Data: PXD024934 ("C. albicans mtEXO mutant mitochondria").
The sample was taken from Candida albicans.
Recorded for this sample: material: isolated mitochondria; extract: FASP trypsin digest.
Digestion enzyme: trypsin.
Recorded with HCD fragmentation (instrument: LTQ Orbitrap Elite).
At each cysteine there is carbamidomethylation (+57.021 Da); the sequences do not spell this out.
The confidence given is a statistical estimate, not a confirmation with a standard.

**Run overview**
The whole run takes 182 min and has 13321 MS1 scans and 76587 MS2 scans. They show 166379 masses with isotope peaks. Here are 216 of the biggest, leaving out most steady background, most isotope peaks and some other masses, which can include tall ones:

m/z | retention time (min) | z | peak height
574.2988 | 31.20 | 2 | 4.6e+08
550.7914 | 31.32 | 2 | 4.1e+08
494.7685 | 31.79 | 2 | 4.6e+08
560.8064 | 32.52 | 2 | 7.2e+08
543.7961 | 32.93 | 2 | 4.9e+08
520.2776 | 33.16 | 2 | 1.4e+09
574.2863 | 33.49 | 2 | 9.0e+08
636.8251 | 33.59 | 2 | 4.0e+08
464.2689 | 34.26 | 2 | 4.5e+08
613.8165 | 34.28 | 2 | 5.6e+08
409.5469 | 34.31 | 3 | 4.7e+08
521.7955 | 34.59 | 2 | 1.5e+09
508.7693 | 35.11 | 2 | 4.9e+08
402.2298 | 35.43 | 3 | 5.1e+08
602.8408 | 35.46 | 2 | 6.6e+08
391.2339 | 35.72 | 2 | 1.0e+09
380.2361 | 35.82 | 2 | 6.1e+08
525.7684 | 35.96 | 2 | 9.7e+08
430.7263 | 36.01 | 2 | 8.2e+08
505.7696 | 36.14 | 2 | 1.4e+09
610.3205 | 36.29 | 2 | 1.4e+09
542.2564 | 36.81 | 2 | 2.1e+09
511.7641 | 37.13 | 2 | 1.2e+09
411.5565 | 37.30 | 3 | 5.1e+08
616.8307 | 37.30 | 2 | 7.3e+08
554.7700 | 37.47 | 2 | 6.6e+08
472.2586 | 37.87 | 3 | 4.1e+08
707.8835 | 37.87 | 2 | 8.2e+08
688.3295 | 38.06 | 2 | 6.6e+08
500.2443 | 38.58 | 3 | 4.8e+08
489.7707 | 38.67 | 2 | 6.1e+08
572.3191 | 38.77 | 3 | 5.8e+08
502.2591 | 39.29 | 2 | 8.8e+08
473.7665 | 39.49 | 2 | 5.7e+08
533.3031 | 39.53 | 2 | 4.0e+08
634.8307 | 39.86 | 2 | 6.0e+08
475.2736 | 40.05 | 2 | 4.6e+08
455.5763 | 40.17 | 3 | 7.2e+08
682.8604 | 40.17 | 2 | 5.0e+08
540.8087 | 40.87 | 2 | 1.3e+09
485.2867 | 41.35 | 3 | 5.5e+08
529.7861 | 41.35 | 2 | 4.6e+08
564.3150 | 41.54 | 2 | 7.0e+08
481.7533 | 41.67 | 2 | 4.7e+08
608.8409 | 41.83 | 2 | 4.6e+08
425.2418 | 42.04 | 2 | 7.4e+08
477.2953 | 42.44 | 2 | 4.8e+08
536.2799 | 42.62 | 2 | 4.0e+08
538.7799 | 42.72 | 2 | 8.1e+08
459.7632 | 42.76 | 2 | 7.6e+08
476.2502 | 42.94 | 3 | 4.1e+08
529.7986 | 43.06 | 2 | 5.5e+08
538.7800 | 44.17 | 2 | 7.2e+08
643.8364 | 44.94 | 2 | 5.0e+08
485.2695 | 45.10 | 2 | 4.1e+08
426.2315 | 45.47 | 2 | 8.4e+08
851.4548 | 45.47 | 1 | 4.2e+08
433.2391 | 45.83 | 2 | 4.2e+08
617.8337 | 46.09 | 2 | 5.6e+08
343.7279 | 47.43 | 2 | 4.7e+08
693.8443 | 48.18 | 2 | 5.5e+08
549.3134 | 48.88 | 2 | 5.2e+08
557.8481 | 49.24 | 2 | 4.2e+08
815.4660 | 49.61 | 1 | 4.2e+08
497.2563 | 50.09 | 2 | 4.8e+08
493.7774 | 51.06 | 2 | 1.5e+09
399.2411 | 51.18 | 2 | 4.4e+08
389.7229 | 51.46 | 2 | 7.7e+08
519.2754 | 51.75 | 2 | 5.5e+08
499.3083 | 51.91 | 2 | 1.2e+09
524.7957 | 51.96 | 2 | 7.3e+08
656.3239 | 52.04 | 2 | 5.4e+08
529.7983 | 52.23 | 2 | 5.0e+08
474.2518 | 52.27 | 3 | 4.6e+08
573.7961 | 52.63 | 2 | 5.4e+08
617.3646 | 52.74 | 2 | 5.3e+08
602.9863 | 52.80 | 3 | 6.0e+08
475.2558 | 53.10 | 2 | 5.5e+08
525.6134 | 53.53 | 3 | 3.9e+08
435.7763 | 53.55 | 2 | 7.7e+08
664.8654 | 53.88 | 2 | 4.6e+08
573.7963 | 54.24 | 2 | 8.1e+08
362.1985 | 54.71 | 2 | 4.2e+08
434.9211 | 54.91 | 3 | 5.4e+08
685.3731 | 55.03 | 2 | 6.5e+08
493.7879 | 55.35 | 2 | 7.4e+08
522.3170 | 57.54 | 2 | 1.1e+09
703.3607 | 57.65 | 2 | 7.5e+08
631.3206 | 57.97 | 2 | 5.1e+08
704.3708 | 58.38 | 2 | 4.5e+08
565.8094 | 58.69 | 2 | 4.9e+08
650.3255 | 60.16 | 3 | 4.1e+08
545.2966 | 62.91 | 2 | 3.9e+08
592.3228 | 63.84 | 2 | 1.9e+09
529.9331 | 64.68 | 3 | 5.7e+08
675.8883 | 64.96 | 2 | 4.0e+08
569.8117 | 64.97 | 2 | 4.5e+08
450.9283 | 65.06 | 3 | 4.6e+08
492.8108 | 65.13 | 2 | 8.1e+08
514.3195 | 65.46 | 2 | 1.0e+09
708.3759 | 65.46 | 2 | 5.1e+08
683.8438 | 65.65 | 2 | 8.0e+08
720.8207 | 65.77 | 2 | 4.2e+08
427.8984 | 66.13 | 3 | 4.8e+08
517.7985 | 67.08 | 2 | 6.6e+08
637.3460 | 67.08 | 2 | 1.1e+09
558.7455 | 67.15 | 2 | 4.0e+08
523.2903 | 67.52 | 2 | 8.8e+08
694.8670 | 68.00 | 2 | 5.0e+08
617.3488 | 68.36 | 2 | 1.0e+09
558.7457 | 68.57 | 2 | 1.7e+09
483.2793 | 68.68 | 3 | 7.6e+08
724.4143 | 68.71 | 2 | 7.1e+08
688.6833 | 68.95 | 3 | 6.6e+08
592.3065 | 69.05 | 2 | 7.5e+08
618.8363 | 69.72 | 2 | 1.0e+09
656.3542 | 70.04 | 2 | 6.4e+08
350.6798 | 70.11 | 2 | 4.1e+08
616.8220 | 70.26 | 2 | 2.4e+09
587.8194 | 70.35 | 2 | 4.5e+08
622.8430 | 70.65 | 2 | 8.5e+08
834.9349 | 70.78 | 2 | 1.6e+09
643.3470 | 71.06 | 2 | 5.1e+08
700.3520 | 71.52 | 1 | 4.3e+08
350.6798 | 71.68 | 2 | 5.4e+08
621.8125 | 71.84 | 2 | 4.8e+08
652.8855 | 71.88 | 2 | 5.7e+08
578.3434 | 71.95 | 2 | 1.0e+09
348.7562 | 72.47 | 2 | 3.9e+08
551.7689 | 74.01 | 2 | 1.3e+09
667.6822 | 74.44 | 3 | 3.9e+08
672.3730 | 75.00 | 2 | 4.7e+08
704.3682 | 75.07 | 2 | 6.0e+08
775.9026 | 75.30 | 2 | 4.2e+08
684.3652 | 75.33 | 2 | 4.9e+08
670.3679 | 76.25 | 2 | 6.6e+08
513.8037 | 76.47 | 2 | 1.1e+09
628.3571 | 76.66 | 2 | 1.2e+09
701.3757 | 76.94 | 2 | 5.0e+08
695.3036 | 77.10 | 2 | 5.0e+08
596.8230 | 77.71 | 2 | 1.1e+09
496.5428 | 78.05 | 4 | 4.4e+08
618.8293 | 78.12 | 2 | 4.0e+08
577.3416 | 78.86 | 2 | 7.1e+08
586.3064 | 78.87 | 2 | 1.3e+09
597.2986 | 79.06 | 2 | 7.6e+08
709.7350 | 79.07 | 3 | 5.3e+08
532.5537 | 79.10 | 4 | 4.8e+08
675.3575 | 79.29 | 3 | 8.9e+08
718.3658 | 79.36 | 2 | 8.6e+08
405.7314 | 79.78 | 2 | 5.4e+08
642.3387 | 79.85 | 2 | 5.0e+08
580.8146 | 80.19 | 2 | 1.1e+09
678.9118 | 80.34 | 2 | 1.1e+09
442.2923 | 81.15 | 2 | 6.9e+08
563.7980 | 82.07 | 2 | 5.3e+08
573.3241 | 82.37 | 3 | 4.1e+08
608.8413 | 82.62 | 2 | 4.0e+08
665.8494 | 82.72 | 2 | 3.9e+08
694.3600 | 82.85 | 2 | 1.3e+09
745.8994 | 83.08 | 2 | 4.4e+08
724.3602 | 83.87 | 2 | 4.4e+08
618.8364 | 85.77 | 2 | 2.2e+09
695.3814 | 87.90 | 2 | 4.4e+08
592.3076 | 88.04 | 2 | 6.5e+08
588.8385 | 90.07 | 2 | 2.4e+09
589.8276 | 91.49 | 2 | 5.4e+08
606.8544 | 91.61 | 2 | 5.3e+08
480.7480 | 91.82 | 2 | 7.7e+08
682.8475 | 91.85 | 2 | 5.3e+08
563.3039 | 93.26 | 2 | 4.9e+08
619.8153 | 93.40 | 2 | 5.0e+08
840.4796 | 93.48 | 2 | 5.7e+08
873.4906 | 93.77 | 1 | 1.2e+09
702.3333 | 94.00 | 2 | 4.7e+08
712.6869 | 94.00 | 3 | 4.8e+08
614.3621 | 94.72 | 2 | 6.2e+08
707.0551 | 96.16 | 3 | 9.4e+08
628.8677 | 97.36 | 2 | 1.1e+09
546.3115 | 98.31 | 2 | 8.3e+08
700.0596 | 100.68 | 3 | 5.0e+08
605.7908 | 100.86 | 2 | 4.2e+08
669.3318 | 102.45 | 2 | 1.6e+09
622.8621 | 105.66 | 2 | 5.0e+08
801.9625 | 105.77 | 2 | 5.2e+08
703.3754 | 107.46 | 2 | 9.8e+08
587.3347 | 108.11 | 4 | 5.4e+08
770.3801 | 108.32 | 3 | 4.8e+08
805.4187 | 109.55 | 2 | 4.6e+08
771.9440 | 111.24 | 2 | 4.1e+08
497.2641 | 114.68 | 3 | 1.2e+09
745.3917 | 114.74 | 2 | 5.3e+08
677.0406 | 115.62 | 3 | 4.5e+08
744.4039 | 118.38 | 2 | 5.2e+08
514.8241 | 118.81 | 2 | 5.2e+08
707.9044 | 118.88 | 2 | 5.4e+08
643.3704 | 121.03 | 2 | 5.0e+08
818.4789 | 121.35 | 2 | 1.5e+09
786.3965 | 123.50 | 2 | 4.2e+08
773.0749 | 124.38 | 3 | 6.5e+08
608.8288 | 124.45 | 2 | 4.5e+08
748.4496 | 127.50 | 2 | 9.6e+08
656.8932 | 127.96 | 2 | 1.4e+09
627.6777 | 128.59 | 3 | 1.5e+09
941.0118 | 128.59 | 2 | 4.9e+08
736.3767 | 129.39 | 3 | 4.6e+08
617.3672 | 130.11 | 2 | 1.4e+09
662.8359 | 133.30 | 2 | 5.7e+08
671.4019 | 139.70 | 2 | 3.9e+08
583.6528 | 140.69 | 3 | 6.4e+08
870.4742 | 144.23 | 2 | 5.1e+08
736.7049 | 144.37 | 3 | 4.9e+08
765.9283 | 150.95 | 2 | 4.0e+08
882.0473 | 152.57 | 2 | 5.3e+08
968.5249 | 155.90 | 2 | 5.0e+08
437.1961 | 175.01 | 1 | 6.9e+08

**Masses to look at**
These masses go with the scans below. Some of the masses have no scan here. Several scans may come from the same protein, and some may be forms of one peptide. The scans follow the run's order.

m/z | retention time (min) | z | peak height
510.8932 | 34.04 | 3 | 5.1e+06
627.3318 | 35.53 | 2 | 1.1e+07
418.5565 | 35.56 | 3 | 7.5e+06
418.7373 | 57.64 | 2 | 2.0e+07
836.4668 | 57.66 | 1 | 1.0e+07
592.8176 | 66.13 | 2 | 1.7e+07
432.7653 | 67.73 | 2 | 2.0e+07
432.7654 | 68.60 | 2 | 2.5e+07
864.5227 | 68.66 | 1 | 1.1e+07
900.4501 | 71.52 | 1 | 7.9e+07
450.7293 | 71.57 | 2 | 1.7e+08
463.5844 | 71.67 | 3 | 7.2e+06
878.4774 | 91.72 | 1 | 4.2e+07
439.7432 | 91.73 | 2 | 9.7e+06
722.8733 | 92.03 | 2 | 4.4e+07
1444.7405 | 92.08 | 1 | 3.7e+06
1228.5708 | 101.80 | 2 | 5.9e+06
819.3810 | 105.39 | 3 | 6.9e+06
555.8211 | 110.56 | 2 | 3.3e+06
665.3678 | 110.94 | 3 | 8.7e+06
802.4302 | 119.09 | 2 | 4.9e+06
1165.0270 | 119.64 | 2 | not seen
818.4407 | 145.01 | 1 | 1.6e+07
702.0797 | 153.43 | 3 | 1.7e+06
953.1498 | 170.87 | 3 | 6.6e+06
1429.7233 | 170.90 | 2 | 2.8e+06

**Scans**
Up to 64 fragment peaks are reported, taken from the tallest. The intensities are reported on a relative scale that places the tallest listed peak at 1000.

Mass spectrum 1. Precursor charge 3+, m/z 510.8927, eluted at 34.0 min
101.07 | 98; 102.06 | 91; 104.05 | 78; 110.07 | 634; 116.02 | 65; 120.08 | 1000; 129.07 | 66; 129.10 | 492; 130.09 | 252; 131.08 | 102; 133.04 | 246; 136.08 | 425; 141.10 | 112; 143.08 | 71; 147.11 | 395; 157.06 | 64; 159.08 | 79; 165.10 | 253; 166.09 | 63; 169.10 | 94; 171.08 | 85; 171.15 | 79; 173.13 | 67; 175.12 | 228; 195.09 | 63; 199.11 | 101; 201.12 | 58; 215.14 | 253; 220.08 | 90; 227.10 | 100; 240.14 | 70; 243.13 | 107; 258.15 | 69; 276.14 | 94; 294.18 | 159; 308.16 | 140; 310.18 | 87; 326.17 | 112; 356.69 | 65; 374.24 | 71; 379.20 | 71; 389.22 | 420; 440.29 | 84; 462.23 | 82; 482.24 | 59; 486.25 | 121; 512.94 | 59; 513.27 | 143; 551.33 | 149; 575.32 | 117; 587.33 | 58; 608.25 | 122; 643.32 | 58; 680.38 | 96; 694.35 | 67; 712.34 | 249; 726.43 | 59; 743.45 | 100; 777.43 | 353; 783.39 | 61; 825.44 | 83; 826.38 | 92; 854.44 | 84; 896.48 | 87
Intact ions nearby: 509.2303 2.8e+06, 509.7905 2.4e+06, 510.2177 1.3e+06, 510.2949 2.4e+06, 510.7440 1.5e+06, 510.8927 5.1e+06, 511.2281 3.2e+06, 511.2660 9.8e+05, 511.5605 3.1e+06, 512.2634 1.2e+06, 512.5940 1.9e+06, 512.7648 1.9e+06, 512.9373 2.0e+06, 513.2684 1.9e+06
Fragment ions:
- 110.07: imm. H
- 120.08: imm. F
- 129.10: y1-H2O
- 130.09: y1-NH3
- 133.04: a1
- 147.11: y1
- 220.08: a2
- 294.18: y2
- 587.33: y5
Ranked matches:
- CSNCDGHLGHVFK (tentative)

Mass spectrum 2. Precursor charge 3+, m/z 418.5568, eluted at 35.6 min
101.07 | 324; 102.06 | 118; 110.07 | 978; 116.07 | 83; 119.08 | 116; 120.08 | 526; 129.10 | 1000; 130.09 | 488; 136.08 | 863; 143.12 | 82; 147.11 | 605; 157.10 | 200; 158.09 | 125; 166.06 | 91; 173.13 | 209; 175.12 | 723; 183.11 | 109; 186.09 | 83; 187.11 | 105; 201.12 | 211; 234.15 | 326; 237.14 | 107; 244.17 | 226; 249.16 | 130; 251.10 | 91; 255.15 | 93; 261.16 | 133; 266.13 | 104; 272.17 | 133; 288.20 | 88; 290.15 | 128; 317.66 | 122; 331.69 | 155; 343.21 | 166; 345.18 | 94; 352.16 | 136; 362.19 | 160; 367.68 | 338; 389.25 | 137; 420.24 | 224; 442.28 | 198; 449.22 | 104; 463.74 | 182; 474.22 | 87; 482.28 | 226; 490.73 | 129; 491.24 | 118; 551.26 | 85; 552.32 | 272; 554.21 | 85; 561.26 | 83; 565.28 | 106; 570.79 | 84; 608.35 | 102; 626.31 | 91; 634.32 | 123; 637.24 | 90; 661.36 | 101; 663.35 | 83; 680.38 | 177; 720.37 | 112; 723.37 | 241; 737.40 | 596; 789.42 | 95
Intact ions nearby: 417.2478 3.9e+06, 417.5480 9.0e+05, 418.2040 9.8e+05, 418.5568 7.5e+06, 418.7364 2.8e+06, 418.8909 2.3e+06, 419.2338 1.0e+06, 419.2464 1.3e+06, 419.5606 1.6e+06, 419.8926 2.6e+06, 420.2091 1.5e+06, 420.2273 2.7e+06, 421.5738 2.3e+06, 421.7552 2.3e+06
Fragment ions:
- 101.07: imm. Q
- 102.06: imm. E
- 110.07: imm. H
- 129.10: y1-H2O
- 130.09: y1-NH3
- 147.11: y1
- 201.12: a2
- 234.15: y2
- 345.18: y3-H2O
- 352.16: internal DVH
- 463.74: y8²⁺
- 474.22: y4-NH3
- 570.79: y10²⁺
- 661.36: y6
- 789.42: y7
Ranked matches:
- LDVHQAVQESK (confident)

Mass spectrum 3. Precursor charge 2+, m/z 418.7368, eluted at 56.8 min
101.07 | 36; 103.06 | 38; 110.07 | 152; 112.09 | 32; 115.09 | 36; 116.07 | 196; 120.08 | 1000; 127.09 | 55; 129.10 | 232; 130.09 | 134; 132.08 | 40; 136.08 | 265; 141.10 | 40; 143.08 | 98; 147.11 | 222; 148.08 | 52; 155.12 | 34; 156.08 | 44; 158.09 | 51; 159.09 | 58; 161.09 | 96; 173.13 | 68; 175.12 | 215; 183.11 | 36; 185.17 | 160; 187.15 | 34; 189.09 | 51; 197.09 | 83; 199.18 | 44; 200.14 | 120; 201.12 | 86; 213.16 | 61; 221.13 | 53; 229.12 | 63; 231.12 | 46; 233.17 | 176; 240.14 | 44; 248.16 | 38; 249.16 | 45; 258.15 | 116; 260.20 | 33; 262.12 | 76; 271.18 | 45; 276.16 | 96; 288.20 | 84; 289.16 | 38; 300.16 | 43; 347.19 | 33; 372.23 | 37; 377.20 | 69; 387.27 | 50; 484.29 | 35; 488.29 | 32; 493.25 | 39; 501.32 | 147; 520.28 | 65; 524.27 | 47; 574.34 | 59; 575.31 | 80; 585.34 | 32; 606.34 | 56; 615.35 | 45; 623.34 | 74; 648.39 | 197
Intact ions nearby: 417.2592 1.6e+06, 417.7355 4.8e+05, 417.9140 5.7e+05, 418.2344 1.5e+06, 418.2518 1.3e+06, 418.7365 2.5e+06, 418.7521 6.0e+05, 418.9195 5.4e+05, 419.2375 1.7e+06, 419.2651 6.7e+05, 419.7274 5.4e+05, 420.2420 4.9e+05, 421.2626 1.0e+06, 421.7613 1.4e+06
Fragment ions:
- 112.09: imm. R-NH3
- 120.08: imm. F
- 158.09: y1-NH3
- 161.09: a2
- 175.12: y1
- 189.09: b2
- 271.18: y2-NH3
- 288.20: y2
- 387.27: y3
- 484.29: y4-NH3
- 501.32: y4
- 648.39: y5
Ranked matches:
- STFNVLR (confident)

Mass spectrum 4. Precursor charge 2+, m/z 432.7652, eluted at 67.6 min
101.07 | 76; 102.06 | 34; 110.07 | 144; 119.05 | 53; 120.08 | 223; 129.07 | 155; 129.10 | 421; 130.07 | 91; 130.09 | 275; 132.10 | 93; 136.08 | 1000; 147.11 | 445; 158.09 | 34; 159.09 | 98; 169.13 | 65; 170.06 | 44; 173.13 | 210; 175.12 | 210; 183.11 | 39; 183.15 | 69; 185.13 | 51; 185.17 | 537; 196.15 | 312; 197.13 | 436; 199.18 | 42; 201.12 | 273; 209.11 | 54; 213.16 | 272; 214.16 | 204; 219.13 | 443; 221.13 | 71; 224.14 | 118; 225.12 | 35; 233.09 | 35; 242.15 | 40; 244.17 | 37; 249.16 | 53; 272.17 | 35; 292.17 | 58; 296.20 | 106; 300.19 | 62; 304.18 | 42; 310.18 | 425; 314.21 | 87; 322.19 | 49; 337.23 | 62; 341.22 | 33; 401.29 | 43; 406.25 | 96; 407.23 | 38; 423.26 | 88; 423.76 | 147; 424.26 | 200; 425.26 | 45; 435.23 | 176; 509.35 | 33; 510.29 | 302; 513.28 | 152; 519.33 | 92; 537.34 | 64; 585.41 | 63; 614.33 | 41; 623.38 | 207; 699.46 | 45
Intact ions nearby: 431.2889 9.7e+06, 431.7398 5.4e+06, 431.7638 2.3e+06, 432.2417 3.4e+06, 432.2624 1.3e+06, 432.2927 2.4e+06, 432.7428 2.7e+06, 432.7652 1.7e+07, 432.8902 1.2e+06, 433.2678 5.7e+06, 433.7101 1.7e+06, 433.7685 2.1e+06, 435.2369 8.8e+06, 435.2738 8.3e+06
Fragment ions:
- 101.07: a1
- 129.10: y1-H2O
- 130.09: y1-NH3
- 136.08: imm. Y
- 147.11: y1
- 214.16: a2
- 224.14: b2-H2O
- 225.12: b2-NH3
- 242.15: b2
- 292.17: y2-H2O
- 296.20: internal ILS-H2O
- 310.18: y2
- 314.21: internal ILS
- 337.23: b3-H2O
- 423.26: y3
- 423.76: p-H2O²⁺
- 424.26: b4-H2O
- 510.29: y4
- 537.34: b5-H2O
- 623.38: y5
Ranked matches:
- QILSLYK (confident)

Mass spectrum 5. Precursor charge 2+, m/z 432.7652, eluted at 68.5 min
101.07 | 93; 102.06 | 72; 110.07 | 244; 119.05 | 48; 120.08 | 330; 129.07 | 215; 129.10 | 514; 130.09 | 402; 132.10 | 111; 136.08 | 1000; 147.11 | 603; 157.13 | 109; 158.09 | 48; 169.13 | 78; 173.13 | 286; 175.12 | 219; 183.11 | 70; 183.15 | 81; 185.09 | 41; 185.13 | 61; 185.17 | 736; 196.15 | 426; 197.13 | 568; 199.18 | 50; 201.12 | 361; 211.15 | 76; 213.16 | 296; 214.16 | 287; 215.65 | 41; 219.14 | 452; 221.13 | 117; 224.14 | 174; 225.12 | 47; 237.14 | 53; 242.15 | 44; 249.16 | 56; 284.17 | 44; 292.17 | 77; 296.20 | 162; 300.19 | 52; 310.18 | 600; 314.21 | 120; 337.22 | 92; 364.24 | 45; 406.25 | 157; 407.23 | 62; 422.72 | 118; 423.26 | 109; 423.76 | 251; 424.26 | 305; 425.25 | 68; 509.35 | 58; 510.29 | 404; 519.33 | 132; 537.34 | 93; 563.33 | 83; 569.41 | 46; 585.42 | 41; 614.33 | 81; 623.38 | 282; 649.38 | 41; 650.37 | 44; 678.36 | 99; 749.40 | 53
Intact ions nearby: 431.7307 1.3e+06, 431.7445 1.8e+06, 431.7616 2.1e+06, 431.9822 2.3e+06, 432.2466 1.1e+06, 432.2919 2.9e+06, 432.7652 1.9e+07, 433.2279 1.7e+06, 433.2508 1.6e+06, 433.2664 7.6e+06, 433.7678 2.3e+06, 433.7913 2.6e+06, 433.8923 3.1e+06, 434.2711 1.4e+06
Same precursor as scan 4. The peaks in common include scan 4's b2, y1, y2, y3, y4 and y5.
Fragment ions:
- 101.07: a1
- 129.10: y1-H2O
- 130.09: y1-NH3
- 136.08: imm. Y
- 147.11: y1
- 214.16: a2
- 224.14: b2-H2O
- 225.12: b2-NH3
- 242.15: b2
- 292.17: y2-H2O
- 296.20: internal ILS-H2O
- 310.18: y2
- 314.21: internal ILS
- 337.22: b3-H2O
- 423.26: y3
- 423.76: p-H2O²⁺
- 424.26: b4-H2O
- 510.29: y4
- 537.34: b5-H2O
- 623.38: y5
Ranked matches:
- QILSLYK (confident)

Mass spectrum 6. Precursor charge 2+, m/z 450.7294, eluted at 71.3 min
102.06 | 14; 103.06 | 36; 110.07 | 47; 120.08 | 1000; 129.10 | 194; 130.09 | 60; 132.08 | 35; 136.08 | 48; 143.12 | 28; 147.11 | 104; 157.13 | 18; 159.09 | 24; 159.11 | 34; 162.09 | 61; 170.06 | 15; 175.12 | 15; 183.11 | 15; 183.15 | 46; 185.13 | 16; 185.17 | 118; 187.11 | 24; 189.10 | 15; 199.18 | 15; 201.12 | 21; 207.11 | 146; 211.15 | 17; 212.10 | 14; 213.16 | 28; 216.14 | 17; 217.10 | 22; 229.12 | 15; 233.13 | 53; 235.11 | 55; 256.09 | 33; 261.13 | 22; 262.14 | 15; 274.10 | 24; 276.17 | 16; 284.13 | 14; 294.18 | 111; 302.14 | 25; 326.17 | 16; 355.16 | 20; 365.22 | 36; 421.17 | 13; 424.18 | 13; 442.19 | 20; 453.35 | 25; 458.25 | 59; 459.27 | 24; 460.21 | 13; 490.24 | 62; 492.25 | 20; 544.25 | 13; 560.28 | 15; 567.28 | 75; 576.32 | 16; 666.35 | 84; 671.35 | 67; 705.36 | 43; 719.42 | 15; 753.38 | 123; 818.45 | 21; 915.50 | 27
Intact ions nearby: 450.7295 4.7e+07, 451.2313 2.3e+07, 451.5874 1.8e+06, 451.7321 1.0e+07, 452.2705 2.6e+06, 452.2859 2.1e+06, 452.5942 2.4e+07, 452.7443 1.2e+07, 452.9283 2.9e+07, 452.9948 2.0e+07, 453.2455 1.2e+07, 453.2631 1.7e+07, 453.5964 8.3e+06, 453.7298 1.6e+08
Fragment ions:
- 120.08: imm. F
- 129.10: y1-H2O
- 130.09: y1-NH3
- 147.11: y1
- 159.11: internal SV-CO
- 187.11: internal SV
- 207.11: a2
- 217.10: b2-H2O
- 235.11: b2
- 256.09: internal DSA-H2O
- 274.10: internal DSA
- 276.17: y2-H2O
- 284.13: internal SVD-H2O
- 294.18: y2
- 302.14: internal SVD
- 365.22: y3
- 421.17: internal DSAF
- 567.28: y5
- 666.35: y6
- 753.38: y7
Ranked matches:
- FSVDSAFK (confident)

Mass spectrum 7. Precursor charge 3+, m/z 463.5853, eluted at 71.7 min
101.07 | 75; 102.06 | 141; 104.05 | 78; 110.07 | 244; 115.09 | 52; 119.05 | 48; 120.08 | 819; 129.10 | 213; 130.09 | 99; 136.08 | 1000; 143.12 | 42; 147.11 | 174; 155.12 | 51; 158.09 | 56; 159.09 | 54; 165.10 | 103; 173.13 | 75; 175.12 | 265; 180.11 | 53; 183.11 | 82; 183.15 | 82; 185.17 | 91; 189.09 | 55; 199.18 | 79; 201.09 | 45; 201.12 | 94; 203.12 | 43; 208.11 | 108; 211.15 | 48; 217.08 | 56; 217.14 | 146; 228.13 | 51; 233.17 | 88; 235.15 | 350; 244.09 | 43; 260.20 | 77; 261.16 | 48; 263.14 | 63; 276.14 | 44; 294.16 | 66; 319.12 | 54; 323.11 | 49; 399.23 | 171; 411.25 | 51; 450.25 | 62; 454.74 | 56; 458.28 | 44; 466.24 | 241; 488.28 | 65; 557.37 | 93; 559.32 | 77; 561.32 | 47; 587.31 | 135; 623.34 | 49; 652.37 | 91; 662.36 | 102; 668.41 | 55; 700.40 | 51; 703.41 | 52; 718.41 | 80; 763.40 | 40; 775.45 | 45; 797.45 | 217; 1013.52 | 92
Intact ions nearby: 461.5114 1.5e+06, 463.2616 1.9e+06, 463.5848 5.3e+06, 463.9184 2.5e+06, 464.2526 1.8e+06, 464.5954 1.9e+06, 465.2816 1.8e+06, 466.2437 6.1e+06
Fragment ions:
- 101.07: imm. Q
- 102.06: imm. E
- 110.07: imm. H
- 120.08: imm. F
- 136.08: imm. Y
- 158.09: y1-NH3
- 173.13: internal IS-CO
- 175.12: y1
- 183.11: internal IS-H2O
- 183.15: internal PL-CO
- 189.09: internal SE-CO
- 201.12: internal IS
- 211.15: internal PL
- 217.08: internal SE
- 235.15: a2
- 263.14: b2
- 276.14: internal QF
- 294.16: y4²⁺
- 399.23: y6²⁺
- 450.25: y3
- 454.74: y7-H2O²⁺
- 587.31: y4
- 700.40: y5
- 797.45: y6
- 1013.52: y8
Ranked matches:
- YVISEPLHQFR (confident)

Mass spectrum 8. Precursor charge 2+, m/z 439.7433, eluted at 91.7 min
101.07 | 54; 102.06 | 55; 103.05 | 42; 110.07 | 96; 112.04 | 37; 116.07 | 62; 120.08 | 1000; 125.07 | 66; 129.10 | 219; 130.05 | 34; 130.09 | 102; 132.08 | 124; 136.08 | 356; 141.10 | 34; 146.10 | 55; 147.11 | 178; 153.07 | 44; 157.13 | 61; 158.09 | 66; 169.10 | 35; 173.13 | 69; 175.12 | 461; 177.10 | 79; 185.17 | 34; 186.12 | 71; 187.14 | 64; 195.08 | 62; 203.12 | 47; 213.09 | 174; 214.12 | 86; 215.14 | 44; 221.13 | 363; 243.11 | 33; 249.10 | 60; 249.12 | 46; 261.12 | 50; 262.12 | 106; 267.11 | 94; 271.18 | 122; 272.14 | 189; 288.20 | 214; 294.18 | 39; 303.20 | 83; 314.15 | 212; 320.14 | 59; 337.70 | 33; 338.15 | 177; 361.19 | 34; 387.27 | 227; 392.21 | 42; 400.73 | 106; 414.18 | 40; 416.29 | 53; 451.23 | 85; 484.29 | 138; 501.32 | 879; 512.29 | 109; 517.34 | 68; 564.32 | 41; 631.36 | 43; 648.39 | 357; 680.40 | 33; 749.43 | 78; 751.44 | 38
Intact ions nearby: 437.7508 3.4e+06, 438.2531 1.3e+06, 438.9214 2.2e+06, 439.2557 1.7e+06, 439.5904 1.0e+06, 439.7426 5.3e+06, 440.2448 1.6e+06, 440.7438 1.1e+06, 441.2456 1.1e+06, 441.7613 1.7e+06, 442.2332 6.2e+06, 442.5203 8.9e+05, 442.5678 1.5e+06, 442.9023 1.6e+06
Against scan 3, the neutral mass is about 42.01 Da heavier. The peaks in common include scan 3's y1, y2, y3, y4 and y5.
Fragment ions:
- 102.06: a1
- 120.08: imm. F
- 130.05: b1
- 158.09: y1-NH3
- 175.12: y1
- 186.12: internal NV-CO
- 213.09: b2-H2O
- 214.12: internal NV
- 221.13: internal TF-CO
- 249.12: internal TF
- 262.12: internal FN
- 271.18: y2-NH3
- 288.20: y2
- 361.19: internal FNV
- 387.27: y3
- 484.29: y4-NH3
- 501.32: y4
- 631.36: y5-NH3
- 648.39: y5
- 749.43: y6
Ranked matches:
- (ac)-STFNVLR (confident)

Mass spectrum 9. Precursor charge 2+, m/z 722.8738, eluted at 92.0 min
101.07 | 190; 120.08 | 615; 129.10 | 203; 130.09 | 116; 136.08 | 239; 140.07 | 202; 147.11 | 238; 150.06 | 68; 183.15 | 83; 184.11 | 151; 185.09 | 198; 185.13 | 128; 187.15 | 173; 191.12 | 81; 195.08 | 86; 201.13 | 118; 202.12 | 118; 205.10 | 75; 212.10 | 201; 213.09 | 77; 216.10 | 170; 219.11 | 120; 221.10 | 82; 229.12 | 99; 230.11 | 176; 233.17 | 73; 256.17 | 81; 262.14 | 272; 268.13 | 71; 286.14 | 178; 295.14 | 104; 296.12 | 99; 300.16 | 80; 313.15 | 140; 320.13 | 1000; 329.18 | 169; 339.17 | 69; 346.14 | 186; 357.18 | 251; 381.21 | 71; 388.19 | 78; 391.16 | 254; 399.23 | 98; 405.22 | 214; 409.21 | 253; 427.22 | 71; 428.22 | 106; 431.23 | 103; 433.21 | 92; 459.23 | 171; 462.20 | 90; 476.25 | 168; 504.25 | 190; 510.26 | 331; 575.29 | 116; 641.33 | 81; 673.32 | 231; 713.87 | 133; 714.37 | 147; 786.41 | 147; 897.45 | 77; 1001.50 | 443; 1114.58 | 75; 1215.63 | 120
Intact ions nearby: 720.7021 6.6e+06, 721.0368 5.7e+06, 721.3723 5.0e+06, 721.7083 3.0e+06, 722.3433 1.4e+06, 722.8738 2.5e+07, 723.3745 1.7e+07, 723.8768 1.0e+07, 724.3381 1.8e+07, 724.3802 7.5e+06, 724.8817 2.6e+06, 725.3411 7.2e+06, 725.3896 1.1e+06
Fragment ions:
- 101.07: a1
- 120.08: imm. F
- 129.10: y1-H2O
- 130.09: y1-NH3
- 136.08: imm. Y
- 147.11: y1
- 201.13: internal IS
- 202.12: a2
- 212.10: b2-H2O
- 213.09: b2-NH3
- 216.10: internal SQ
- 230.11: b2
- 262.14: y2
- 313.15: b3-H2O
- 329.18: internal ISQ
- 405.22: internal QLY
- 409.21: y3
- 427.22: b4-NH3
- 510.26: y4
- 641.33: b6-H2O
- 673.32: y5
- 713.87: p-H2O²⁺
- 714.37: p-H2O²⁺ isotope
- 786.41: y6
- 897.45: y7-NH3
- 1001.50: y8
- 1114.58: y9
- 1215.63: y10
Ranked matches:
- QTTISQLYTFDK (confident)

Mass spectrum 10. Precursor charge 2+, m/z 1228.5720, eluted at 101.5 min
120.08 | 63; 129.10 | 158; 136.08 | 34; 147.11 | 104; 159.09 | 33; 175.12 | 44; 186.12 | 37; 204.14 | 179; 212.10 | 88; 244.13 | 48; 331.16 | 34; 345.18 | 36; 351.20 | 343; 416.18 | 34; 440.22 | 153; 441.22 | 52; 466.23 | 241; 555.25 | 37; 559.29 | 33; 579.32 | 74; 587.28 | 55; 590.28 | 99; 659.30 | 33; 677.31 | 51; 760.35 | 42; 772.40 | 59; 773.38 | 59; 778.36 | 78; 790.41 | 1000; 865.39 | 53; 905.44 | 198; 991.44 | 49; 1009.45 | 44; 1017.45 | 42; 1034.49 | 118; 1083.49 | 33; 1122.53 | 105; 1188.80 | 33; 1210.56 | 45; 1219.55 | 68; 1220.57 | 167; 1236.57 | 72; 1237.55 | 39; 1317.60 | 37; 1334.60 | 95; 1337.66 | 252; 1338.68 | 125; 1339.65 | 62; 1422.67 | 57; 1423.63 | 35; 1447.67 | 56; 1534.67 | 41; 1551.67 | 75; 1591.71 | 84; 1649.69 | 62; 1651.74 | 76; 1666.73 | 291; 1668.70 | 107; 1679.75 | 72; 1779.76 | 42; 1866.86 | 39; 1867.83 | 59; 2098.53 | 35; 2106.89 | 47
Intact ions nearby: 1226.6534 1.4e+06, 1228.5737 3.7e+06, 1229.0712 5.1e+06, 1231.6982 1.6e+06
Fragment ions:
- 120.08: imm. F
- 129.10: y1-H2O
- 147.11: y1
- 159.09: imm. W
- 186.12: y2-H2O
- 204.14: y2
- 212.10: internal PN
- 244.13: b2
- 345.18: b3
- 351.20: y3
- 440.22: internal DPNL
- 466.23: y4
- 579.32: y5
- 587.28: internal PNLDF
- 590.28: b6
- 659.30: b7-H2O
- 677.31: b7
- 760.35: b8-H2O
- 772.40: y7-H2O
- 773.38: y7-NH3
- 778.36: b8
- 790.41: y7
- 865.39: b9
- 905.44: y8
- 991.44: b11-H2O
- 1009.45: b11
- 1017.45: y9-NH3
- 1034.49: y9
- 1122.53: b12
- 1219.55: p-H2O²⁺
- 1220.57: y10
- 1236.57: b13
- 1317.60: y11-NH3
- 1334.60: y11
- 1422.67: b14
- 1447.67: y12
- 1534.67: b15-NH3
- 1551.67: b15
- 1591.71: y14
- 1649.69: b16-NH3
- 1666.73: b16
- 1866.86: y17
Ranked matches:
- KDTSSASTSGSINWEDPNLDFGK (confident)

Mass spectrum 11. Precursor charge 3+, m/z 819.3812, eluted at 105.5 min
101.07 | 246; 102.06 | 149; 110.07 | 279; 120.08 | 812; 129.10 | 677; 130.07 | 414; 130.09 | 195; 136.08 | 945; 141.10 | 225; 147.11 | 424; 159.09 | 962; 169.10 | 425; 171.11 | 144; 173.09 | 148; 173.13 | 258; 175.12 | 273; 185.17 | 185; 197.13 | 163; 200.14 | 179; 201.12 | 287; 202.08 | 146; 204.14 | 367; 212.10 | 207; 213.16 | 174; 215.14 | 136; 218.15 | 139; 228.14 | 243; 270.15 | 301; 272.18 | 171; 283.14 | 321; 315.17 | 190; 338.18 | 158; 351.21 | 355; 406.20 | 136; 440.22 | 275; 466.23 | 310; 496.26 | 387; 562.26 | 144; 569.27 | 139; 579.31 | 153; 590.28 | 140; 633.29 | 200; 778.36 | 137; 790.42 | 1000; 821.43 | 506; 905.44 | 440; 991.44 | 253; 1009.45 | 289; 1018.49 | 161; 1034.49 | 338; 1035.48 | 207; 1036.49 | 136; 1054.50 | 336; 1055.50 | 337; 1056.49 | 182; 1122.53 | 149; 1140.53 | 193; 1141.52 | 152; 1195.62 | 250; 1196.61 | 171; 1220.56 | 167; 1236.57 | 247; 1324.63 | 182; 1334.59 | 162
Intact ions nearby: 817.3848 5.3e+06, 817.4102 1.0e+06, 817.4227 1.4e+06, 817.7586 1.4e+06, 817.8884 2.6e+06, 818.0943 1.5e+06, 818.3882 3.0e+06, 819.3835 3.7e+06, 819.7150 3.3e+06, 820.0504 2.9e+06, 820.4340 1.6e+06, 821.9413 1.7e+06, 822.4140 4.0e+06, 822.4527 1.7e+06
Same neutral mass as scan 10, in a different charge state, but 4 min later. Shared peaks include that scan's y3, y4, y5, y7, y8, y9, y10 and y11.
Fragment ions:
- 102.06: imm. E
- 120.08: imm. F
- 129.10: y1-H2O
- 130.09: y1-NH3
- 147.11: y1
- 159.09: imm. W
- 173.09: b3²⁺
- 204.14: y2
- 315.17: internal SIN
- 351.21: y3
- 440.22: internal DPNL
- 466.23: y4
- 579.31: y5
- 590.28: b6
- 778.36: b8
- 790.42: y7
- 905.44: y8
- 991.44: b11-H2O
- 1009.45: b11
- 1034.49: y9
- 1056.49: y20²⁺
- 1122.53: b12
- 1220.56: y10
- 1236.57: b13
- 1334.59: y11
Ranked matches:
- KDTSSASTSGSINWEDPNLDFGK (confident)

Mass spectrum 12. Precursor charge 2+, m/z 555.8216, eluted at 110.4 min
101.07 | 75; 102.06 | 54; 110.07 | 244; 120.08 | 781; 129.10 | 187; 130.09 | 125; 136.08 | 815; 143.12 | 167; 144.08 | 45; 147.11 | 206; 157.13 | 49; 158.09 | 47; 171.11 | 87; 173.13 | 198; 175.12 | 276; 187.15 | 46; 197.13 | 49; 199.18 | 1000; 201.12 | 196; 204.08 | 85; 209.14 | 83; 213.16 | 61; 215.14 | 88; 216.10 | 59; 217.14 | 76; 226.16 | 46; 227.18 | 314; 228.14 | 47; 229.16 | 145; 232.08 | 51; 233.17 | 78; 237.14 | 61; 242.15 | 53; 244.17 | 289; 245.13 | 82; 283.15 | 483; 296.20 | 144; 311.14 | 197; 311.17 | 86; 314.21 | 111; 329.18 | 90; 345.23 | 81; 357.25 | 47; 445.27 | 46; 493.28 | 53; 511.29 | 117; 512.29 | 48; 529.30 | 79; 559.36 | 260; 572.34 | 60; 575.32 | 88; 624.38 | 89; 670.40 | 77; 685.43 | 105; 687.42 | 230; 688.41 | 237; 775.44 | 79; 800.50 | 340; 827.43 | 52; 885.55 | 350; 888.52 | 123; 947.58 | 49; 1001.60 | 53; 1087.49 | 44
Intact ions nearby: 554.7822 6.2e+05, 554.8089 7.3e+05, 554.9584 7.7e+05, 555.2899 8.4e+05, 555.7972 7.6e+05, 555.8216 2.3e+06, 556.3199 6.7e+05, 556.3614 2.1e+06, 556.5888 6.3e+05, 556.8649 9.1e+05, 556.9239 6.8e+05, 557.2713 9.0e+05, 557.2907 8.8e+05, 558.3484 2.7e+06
Fragment ions:
- 101.07: imm. Q
- 120.08: imm. F
- 136.08: imm. Y
- 158.09: y1-NH3
- 175.12: y1
- 283.15: a2
- 311.14: b2
- 559.36: y5
- 687.42: y6
- 800.50: y7
- 947.58: y8
Ranked matches:
- YFLQGITLR (confident)
Likely interfering peptide: IISLLNTLPK, 2+, precursor 556.36. Ions: y1 147.11, b2 227.18, y2 244.17, b3 314.21, y3 357.25, y5 572.34, y6 685.43, y8 885.55

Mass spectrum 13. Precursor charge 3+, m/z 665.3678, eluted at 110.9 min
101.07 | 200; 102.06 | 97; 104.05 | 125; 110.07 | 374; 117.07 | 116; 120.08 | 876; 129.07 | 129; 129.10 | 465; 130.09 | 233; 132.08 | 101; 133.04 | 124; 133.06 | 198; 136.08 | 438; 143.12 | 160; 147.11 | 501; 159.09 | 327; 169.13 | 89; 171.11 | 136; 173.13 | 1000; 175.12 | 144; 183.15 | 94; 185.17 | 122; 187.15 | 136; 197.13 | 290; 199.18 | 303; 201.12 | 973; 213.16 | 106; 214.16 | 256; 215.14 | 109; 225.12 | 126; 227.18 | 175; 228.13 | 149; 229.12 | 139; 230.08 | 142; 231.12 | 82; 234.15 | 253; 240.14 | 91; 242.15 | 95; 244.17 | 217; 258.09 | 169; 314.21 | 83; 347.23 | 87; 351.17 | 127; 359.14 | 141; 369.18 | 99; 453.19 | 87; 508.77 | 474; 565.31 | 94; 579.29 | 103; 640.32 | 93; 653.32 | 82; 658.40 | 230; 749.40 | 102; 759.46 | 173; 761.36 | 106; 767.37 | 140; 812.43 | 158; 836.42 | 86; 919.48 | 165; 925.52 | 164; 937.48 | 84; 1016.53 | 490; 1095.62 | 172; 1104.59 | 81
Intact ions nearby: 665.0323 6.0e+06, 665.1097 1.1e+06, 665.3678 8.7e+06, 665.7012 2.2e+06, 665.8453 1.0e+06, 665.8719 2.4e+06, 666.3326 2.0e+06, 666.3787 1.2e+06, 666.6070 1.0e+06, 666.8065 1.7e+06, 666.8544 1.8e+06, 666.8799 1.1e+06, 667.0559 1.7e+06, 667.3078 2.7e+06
Fragment ions:
- 101.07: a1
- 110.07: imm. H
- 129.10: y1-H2O
- 130.09: y1-NH3
- 147.11: y1
- 214.16: a2
- 215.14: y4-NH3²⁺
- 225.12: b2-NH3
- 228.13: internal GLG
- 234.15: y2
- 242.15: b2
- 347.23: y3
- 369.18: b4-NH3
- 767.37: b8-H2O
- 812.43: y7
- 925.52: y8
- 937.48: b10-H2O
- 1095.62: y10
Ranked matches:
- QLGSINDGLGLLDNHVISK with an M+1 precursor (fairly confident)

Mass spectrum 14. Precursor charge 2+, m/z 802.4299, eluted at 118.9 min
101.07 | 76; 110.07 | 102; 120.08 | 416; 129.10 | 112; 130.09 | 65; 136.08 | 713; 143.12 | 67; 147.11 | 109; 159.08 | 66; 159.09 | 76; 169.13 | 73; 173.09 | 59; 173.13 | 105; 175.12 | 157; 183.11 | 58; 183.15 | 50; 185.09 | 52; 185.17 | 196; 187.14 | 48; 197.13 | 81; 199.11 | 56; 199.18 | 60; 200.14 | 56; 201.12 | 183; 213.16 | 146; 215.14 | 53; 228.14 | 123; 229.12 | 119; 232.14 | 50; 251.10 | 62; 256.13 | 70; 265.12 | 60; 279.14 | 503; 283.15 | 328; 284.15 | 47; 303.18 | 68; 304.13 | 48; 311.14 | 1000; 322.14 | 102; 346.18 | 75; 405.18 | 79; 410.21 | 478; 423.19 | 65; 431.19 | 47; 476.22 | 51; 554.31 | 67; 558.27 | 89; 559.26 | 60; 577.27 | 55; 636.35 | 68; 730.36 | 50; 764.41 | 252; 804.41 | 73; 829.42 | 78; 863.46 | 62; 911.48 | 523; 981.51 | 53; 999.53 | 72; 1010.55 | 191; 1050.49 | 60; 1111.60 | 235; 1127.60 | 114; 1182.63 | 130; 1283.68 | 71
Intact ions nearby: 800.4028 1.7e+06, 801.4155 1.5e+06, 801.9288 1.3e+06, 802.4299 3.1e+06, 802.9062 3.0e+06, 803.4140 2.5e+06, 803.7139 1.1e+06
Fragment ions:
- 136.08: imm. Y
- 175.12: y1
- 251.10: b2
- 346.18: b3-H2O
- 730.36: y6
- 829.42: y7
- 981.51: y9-H2O
- 999.53: y9
- 1127.60: y11
Ranked matches:
- YSLLGAGIVYGAYTR (fairly confident)
Likely interfering peptide: TGYTATVFGASGFLGR, 2+, precursor 802.91. Ions: b2 159.08, y2 232.14, b3 322.14, b4 423.19, y6 636.35, y8 764.41, y9 911.48, y10 1010.55, y11 1111.60, y12 1182.63, y13 1283.68

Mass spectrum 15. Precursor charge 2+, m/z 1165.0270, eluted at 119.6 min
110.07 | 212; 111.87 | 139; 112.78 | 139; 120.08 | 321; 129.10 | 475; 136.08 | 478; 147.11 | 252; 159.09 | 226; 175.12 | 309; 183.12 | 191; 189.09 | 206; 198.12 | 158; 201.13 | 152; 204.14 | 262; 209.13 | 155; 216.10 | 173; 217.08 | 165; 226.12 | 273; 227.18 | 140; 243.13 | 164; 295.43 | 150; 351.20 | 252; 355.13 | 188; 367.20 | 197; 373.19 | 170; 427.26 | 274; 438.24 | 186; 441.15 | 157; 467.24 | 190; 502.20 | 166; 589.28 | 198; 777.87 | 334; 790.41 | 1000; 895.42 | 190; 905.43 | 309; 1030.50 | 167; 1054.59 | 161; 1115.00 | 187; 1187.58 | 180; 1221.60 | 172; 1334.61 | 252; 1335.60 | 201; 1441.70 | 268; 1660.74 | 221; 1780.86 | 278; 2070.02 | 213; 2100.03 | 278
Fragment ions:
- 120.08: imm. F
- 129.10: y1-H2O
- 147.11: y1
- 159.09: imm. W
- 189.09: a2
- 204.14: y2
- 217.08: b2
- 351.20: y3
- 790.41: y7
- 905.43: y8
- 1334.61: y11
Ranked matches:
- DTSSASTSGSINWEDPNLDFGK with an M+1 precursor (fairly confident)

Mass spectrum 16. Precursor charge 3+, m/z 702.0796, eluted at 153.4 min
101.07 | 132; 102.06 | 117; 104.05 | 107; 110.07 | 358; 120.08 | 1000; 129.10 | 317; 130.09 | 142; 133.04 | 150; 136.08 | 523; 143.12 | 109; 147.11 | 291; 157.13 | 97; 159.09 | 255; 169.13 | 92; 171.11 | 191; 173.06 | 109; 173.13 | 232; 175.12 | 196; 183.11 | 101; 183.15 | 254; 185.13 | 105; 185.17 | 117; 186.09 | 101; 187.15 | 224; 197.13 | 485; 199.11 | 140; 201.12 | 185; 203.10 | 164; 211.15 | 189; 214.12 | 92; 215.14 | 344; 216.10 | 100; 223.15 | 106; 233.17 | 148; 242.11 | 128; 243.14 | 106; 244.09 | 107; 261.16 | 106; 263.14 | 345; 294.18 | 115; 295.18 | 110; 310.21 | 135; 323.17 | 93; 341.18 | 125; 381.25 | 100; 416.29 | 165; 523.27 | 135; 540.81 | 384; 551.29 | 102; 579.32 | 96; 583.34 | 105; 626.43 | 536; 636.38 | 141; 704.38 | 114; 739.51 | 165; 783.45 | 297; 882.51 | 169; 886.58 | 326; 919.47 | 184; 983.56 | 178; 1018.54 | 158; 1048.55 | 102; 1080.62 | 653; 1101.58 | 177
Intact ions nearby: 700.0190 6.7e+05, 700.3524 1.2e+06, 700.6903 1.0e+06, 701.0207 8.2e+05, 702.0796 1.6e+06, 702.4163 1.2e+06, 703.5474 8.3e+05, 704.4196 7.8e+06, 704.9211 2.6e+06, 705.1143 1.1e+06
Fragment ions:
- 102.06: imm. E
- 110.07: imm. H
- 120.08: imm. F
- 129.10: y1-H2O
- 130.09: y1-NH3
- 147.11: y1
- 186.09: b2
- 381.25: internal PILG
- 416.29: y4
- 523.27: b5
- 551.29: b11-H2O²⁺
- 626.43: y6
- 739.51: y7
- 886.58: y8
- 919.47: b9
- 1018.54: b10
- 1101.58: b11-H2O
Ranked matches:
- ANVTHPELGVTVFLPILGVK (fairly confident)

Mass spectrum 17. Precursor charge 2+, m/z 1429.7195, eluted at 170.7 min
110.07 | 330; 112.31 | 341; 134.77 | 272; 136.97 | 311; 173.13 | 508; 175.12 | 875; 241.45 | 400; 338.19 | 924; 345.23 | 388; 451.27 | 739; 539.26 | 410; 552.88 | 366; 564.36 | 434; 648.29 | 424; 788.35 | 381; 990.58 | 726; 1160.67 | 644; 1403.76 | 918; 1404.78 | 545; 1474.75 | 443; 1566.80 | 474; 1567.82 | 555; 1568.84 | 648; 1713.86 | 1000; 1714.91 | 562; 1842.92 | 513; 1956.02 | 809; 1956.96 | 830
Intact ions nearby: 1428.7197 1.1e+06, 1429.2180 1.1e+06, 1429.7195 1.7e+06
Fragment ions:
- 173.13: a2
- 175.12: y1
- 338.19: y2
- 451.27: y3
- 564.36: y4
- 788.35: b7
- 990.58: y8
- 1160.67: y10
- 1404.78: y12
- 1567.82: y13
- 1568.84: y13 isotope
- 1714.91: y14
- 1842.92: y15
- 1956.96: y16
Ranked matches:
- SLTNENEINQFYN(deam)EGINQLALLYR with an M+1 precursor (tentative)
- SLTNENEINQFYNEGINQLALLYR with an M+2 precursor (doubtful)
Either deamidation, or the instrument picked a heavier isotope.

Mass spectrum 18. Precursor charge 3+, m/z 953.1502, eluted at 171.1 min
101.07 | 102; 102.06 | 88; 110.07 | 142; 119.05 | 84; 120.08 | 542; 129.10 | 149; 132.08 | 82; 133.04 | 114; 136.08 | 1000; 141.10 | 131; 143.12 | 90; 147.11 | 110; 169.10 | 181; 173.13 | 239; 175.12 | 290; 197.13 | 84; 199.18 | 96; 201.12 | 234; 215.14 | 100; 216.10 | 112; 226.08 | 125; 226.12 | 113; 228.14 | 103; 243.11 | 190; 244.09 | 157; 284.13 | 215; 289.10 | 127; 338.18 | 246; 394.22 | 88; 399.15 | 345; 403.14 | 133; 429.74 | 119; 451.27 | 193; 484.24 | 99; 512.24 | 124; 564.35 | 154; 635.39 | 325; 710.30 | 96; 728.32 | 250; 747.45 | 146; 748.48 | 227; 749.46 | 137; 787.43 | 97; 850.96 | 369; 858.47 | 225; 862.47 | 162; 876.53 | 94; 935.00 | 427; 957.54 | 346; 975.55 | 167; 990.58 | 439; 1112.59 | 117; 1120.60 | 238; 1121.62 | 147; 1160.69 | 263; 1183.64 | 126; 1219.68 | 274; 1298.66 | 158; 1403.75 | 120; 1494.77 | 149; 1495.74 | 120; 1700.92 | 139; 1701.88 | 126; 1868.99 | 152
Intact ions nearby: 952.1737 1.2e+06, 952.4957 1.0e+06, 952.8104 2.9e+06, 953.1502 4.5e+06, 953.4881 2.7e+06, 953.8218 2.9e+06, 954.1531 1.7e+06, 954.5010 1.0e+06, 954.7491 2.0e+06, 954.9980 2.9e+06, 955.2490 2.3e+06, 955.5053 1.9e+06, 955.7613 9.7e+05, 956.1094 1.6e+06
Fragment ions:
- 101.07: imm. Q
- 102.06: imm. E
- 120.08: imm. F
- 136.08: imm. Y
- 173.13: a2
- 175.12: y1
- 201.12: b2
- 338.18: y2
- 451.27: y3
- 564.35: y4
- 635.39: y5
- 748.48: y6
- 876.53: y7
- 990.58: y8
- 1160.69: y10
- 1403.75: y12
Ranked matches:
- SLTNENEINQFYNEGINQLALLYR with an M+1 precursor (fairly confident)

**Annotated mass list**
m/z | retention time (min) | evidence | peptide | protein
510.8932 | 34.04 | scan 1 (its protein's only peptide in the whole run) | CSNCDGHLGHVFK (uncertain) | Peptide-methionine (R)-S-oxide reductase (Q5A942), if the peptide is right (rests on one peptide)
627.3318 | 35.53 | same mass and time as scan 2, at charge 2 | LDVHQAVQESK | IML2
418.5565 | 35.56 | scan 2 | LDVHQAVQESK | IML2
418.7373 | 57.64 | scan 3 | STFNVLR | ATP synthase F(0) complex subunit e, mitochondrial (A0A1D8PL02)
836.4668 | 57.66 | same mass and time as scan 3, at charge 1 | STFNVLR | ATP synthase F(0) complex subunit e, mitochondrial (A0A1D8PL02)
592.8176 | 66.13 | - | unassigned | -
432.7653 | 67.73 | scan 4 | QILSLYK | Complex 1 LYR protein domain-containing protein (A0A1D8PMF5)
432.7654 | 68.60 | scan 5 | QILSLYK | Complex 1 LYR protein domain-containing protein (A0A1D8PMF5)
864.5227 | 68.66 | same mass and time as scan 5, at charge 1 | QILSLYK | Complex 1 LYR protein domain-containing protein (A0A1D8PMF5)
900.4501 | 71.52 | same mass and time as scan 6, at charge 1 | FSVDSAFK | ATP synthase F(0) complex subunit e, mitochondrial (A0A1D8PL02)
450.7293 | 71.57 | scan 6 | FSVDSAFK | ATP synthase F(0) complex subunit e, mitochondrial (A0A1D8PL02)
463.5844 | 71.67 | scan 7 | YVISEPLHQFR | IML2
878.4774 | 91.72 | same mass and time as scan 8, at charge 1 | (ac)-STFNVLR | ATP synthase F(0) complex subunit e, mitochondrial (A0A1D8PL02)
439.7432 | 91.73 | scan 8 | (ac)-STFNVLR | ATP synthase F(0) complex subunit e, mitochondrial (A0A1D8PL02)
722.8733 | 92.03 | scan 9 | QTTISQLYTFDK | Complex 1 LYR protein domain-containing protein (A0A1D8PMF5)
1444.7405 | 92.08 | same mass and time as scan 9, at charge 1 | QTTISQLYTFDK | Complex 1 LYR protein domain-containing protein (A0A1D8PMF5)
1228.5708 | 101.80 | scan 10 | KDTSSASTSGSINWEDPNLDFGK | ATP synthase F(0) complex subunit e, mitochondrial (A0A1D8PL02)
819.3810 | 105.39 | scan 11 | KDTSSASTSGSINWEDPNLDFGK | ATP synthase F(0) complex subunit e, mitochondrial (A0A1D8PL02)
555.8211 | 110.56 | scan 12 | YFLQGITLR | IML2
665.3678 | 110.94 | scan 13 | QLGSINDGLGLLDNHVISK with an M+1 precursor | IML2
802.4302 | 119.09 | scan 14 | YSLLGAGIVYGAYTR | ATP synthase F(0) complex subunit e, mitochondrial (A0A1D8PL02)
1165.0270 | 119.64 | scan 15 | DTSSASTSGSINWEDPNLDFGK with an M+1 precursor | ATP synthase F(0) complex subunit e, mitochondrial (A0A1D8PL02)
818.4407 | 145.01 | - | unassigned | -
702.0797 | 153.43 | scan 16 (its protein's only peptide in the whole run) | ANVTHPELGVTVFLPILGVK | CAALFM_C306160CA (rests on one peptide)
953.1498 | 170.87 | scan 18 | SLTNENEINQFYNEGINQLALLYR with an M+1 precursor | Complex 1 LYR protein domain-containing protein (A0A1D8PMF5)
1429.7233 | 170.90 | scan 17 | SLTNENEINQFYN(deam)EGINQLALLYR with an M+1 precursor (uncertain) | Complex 1 LYR protein domain-containing protein (A0A1D8PMF5)

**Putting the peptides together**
- Scans 2, 7, 12 and 13: 4 peptides of Inclusion body clearance protein IML2 (IML2, Q59ZW2). These scans cover residues 748-786 and 819-829 of its 866 residues.
- Scans 3, 6, 8, 10, 11, 14 and 15: 5 peptides of ATP synthase F(0) complex subunit e, mitochondrial (CAALFM_C400330CA, A0A1D8PL02). These scans cover residues 2-31 and 61-83 of its 93 residues.
- Scans 4, 5, 9, 17 and 18: 3 peptides of Complex 1 LYR protein domain-containing protein (CAALFM_C405820WA, A0A1D8PMF5). These scans cover residues 6-12 and 43-78 of its 88 residues.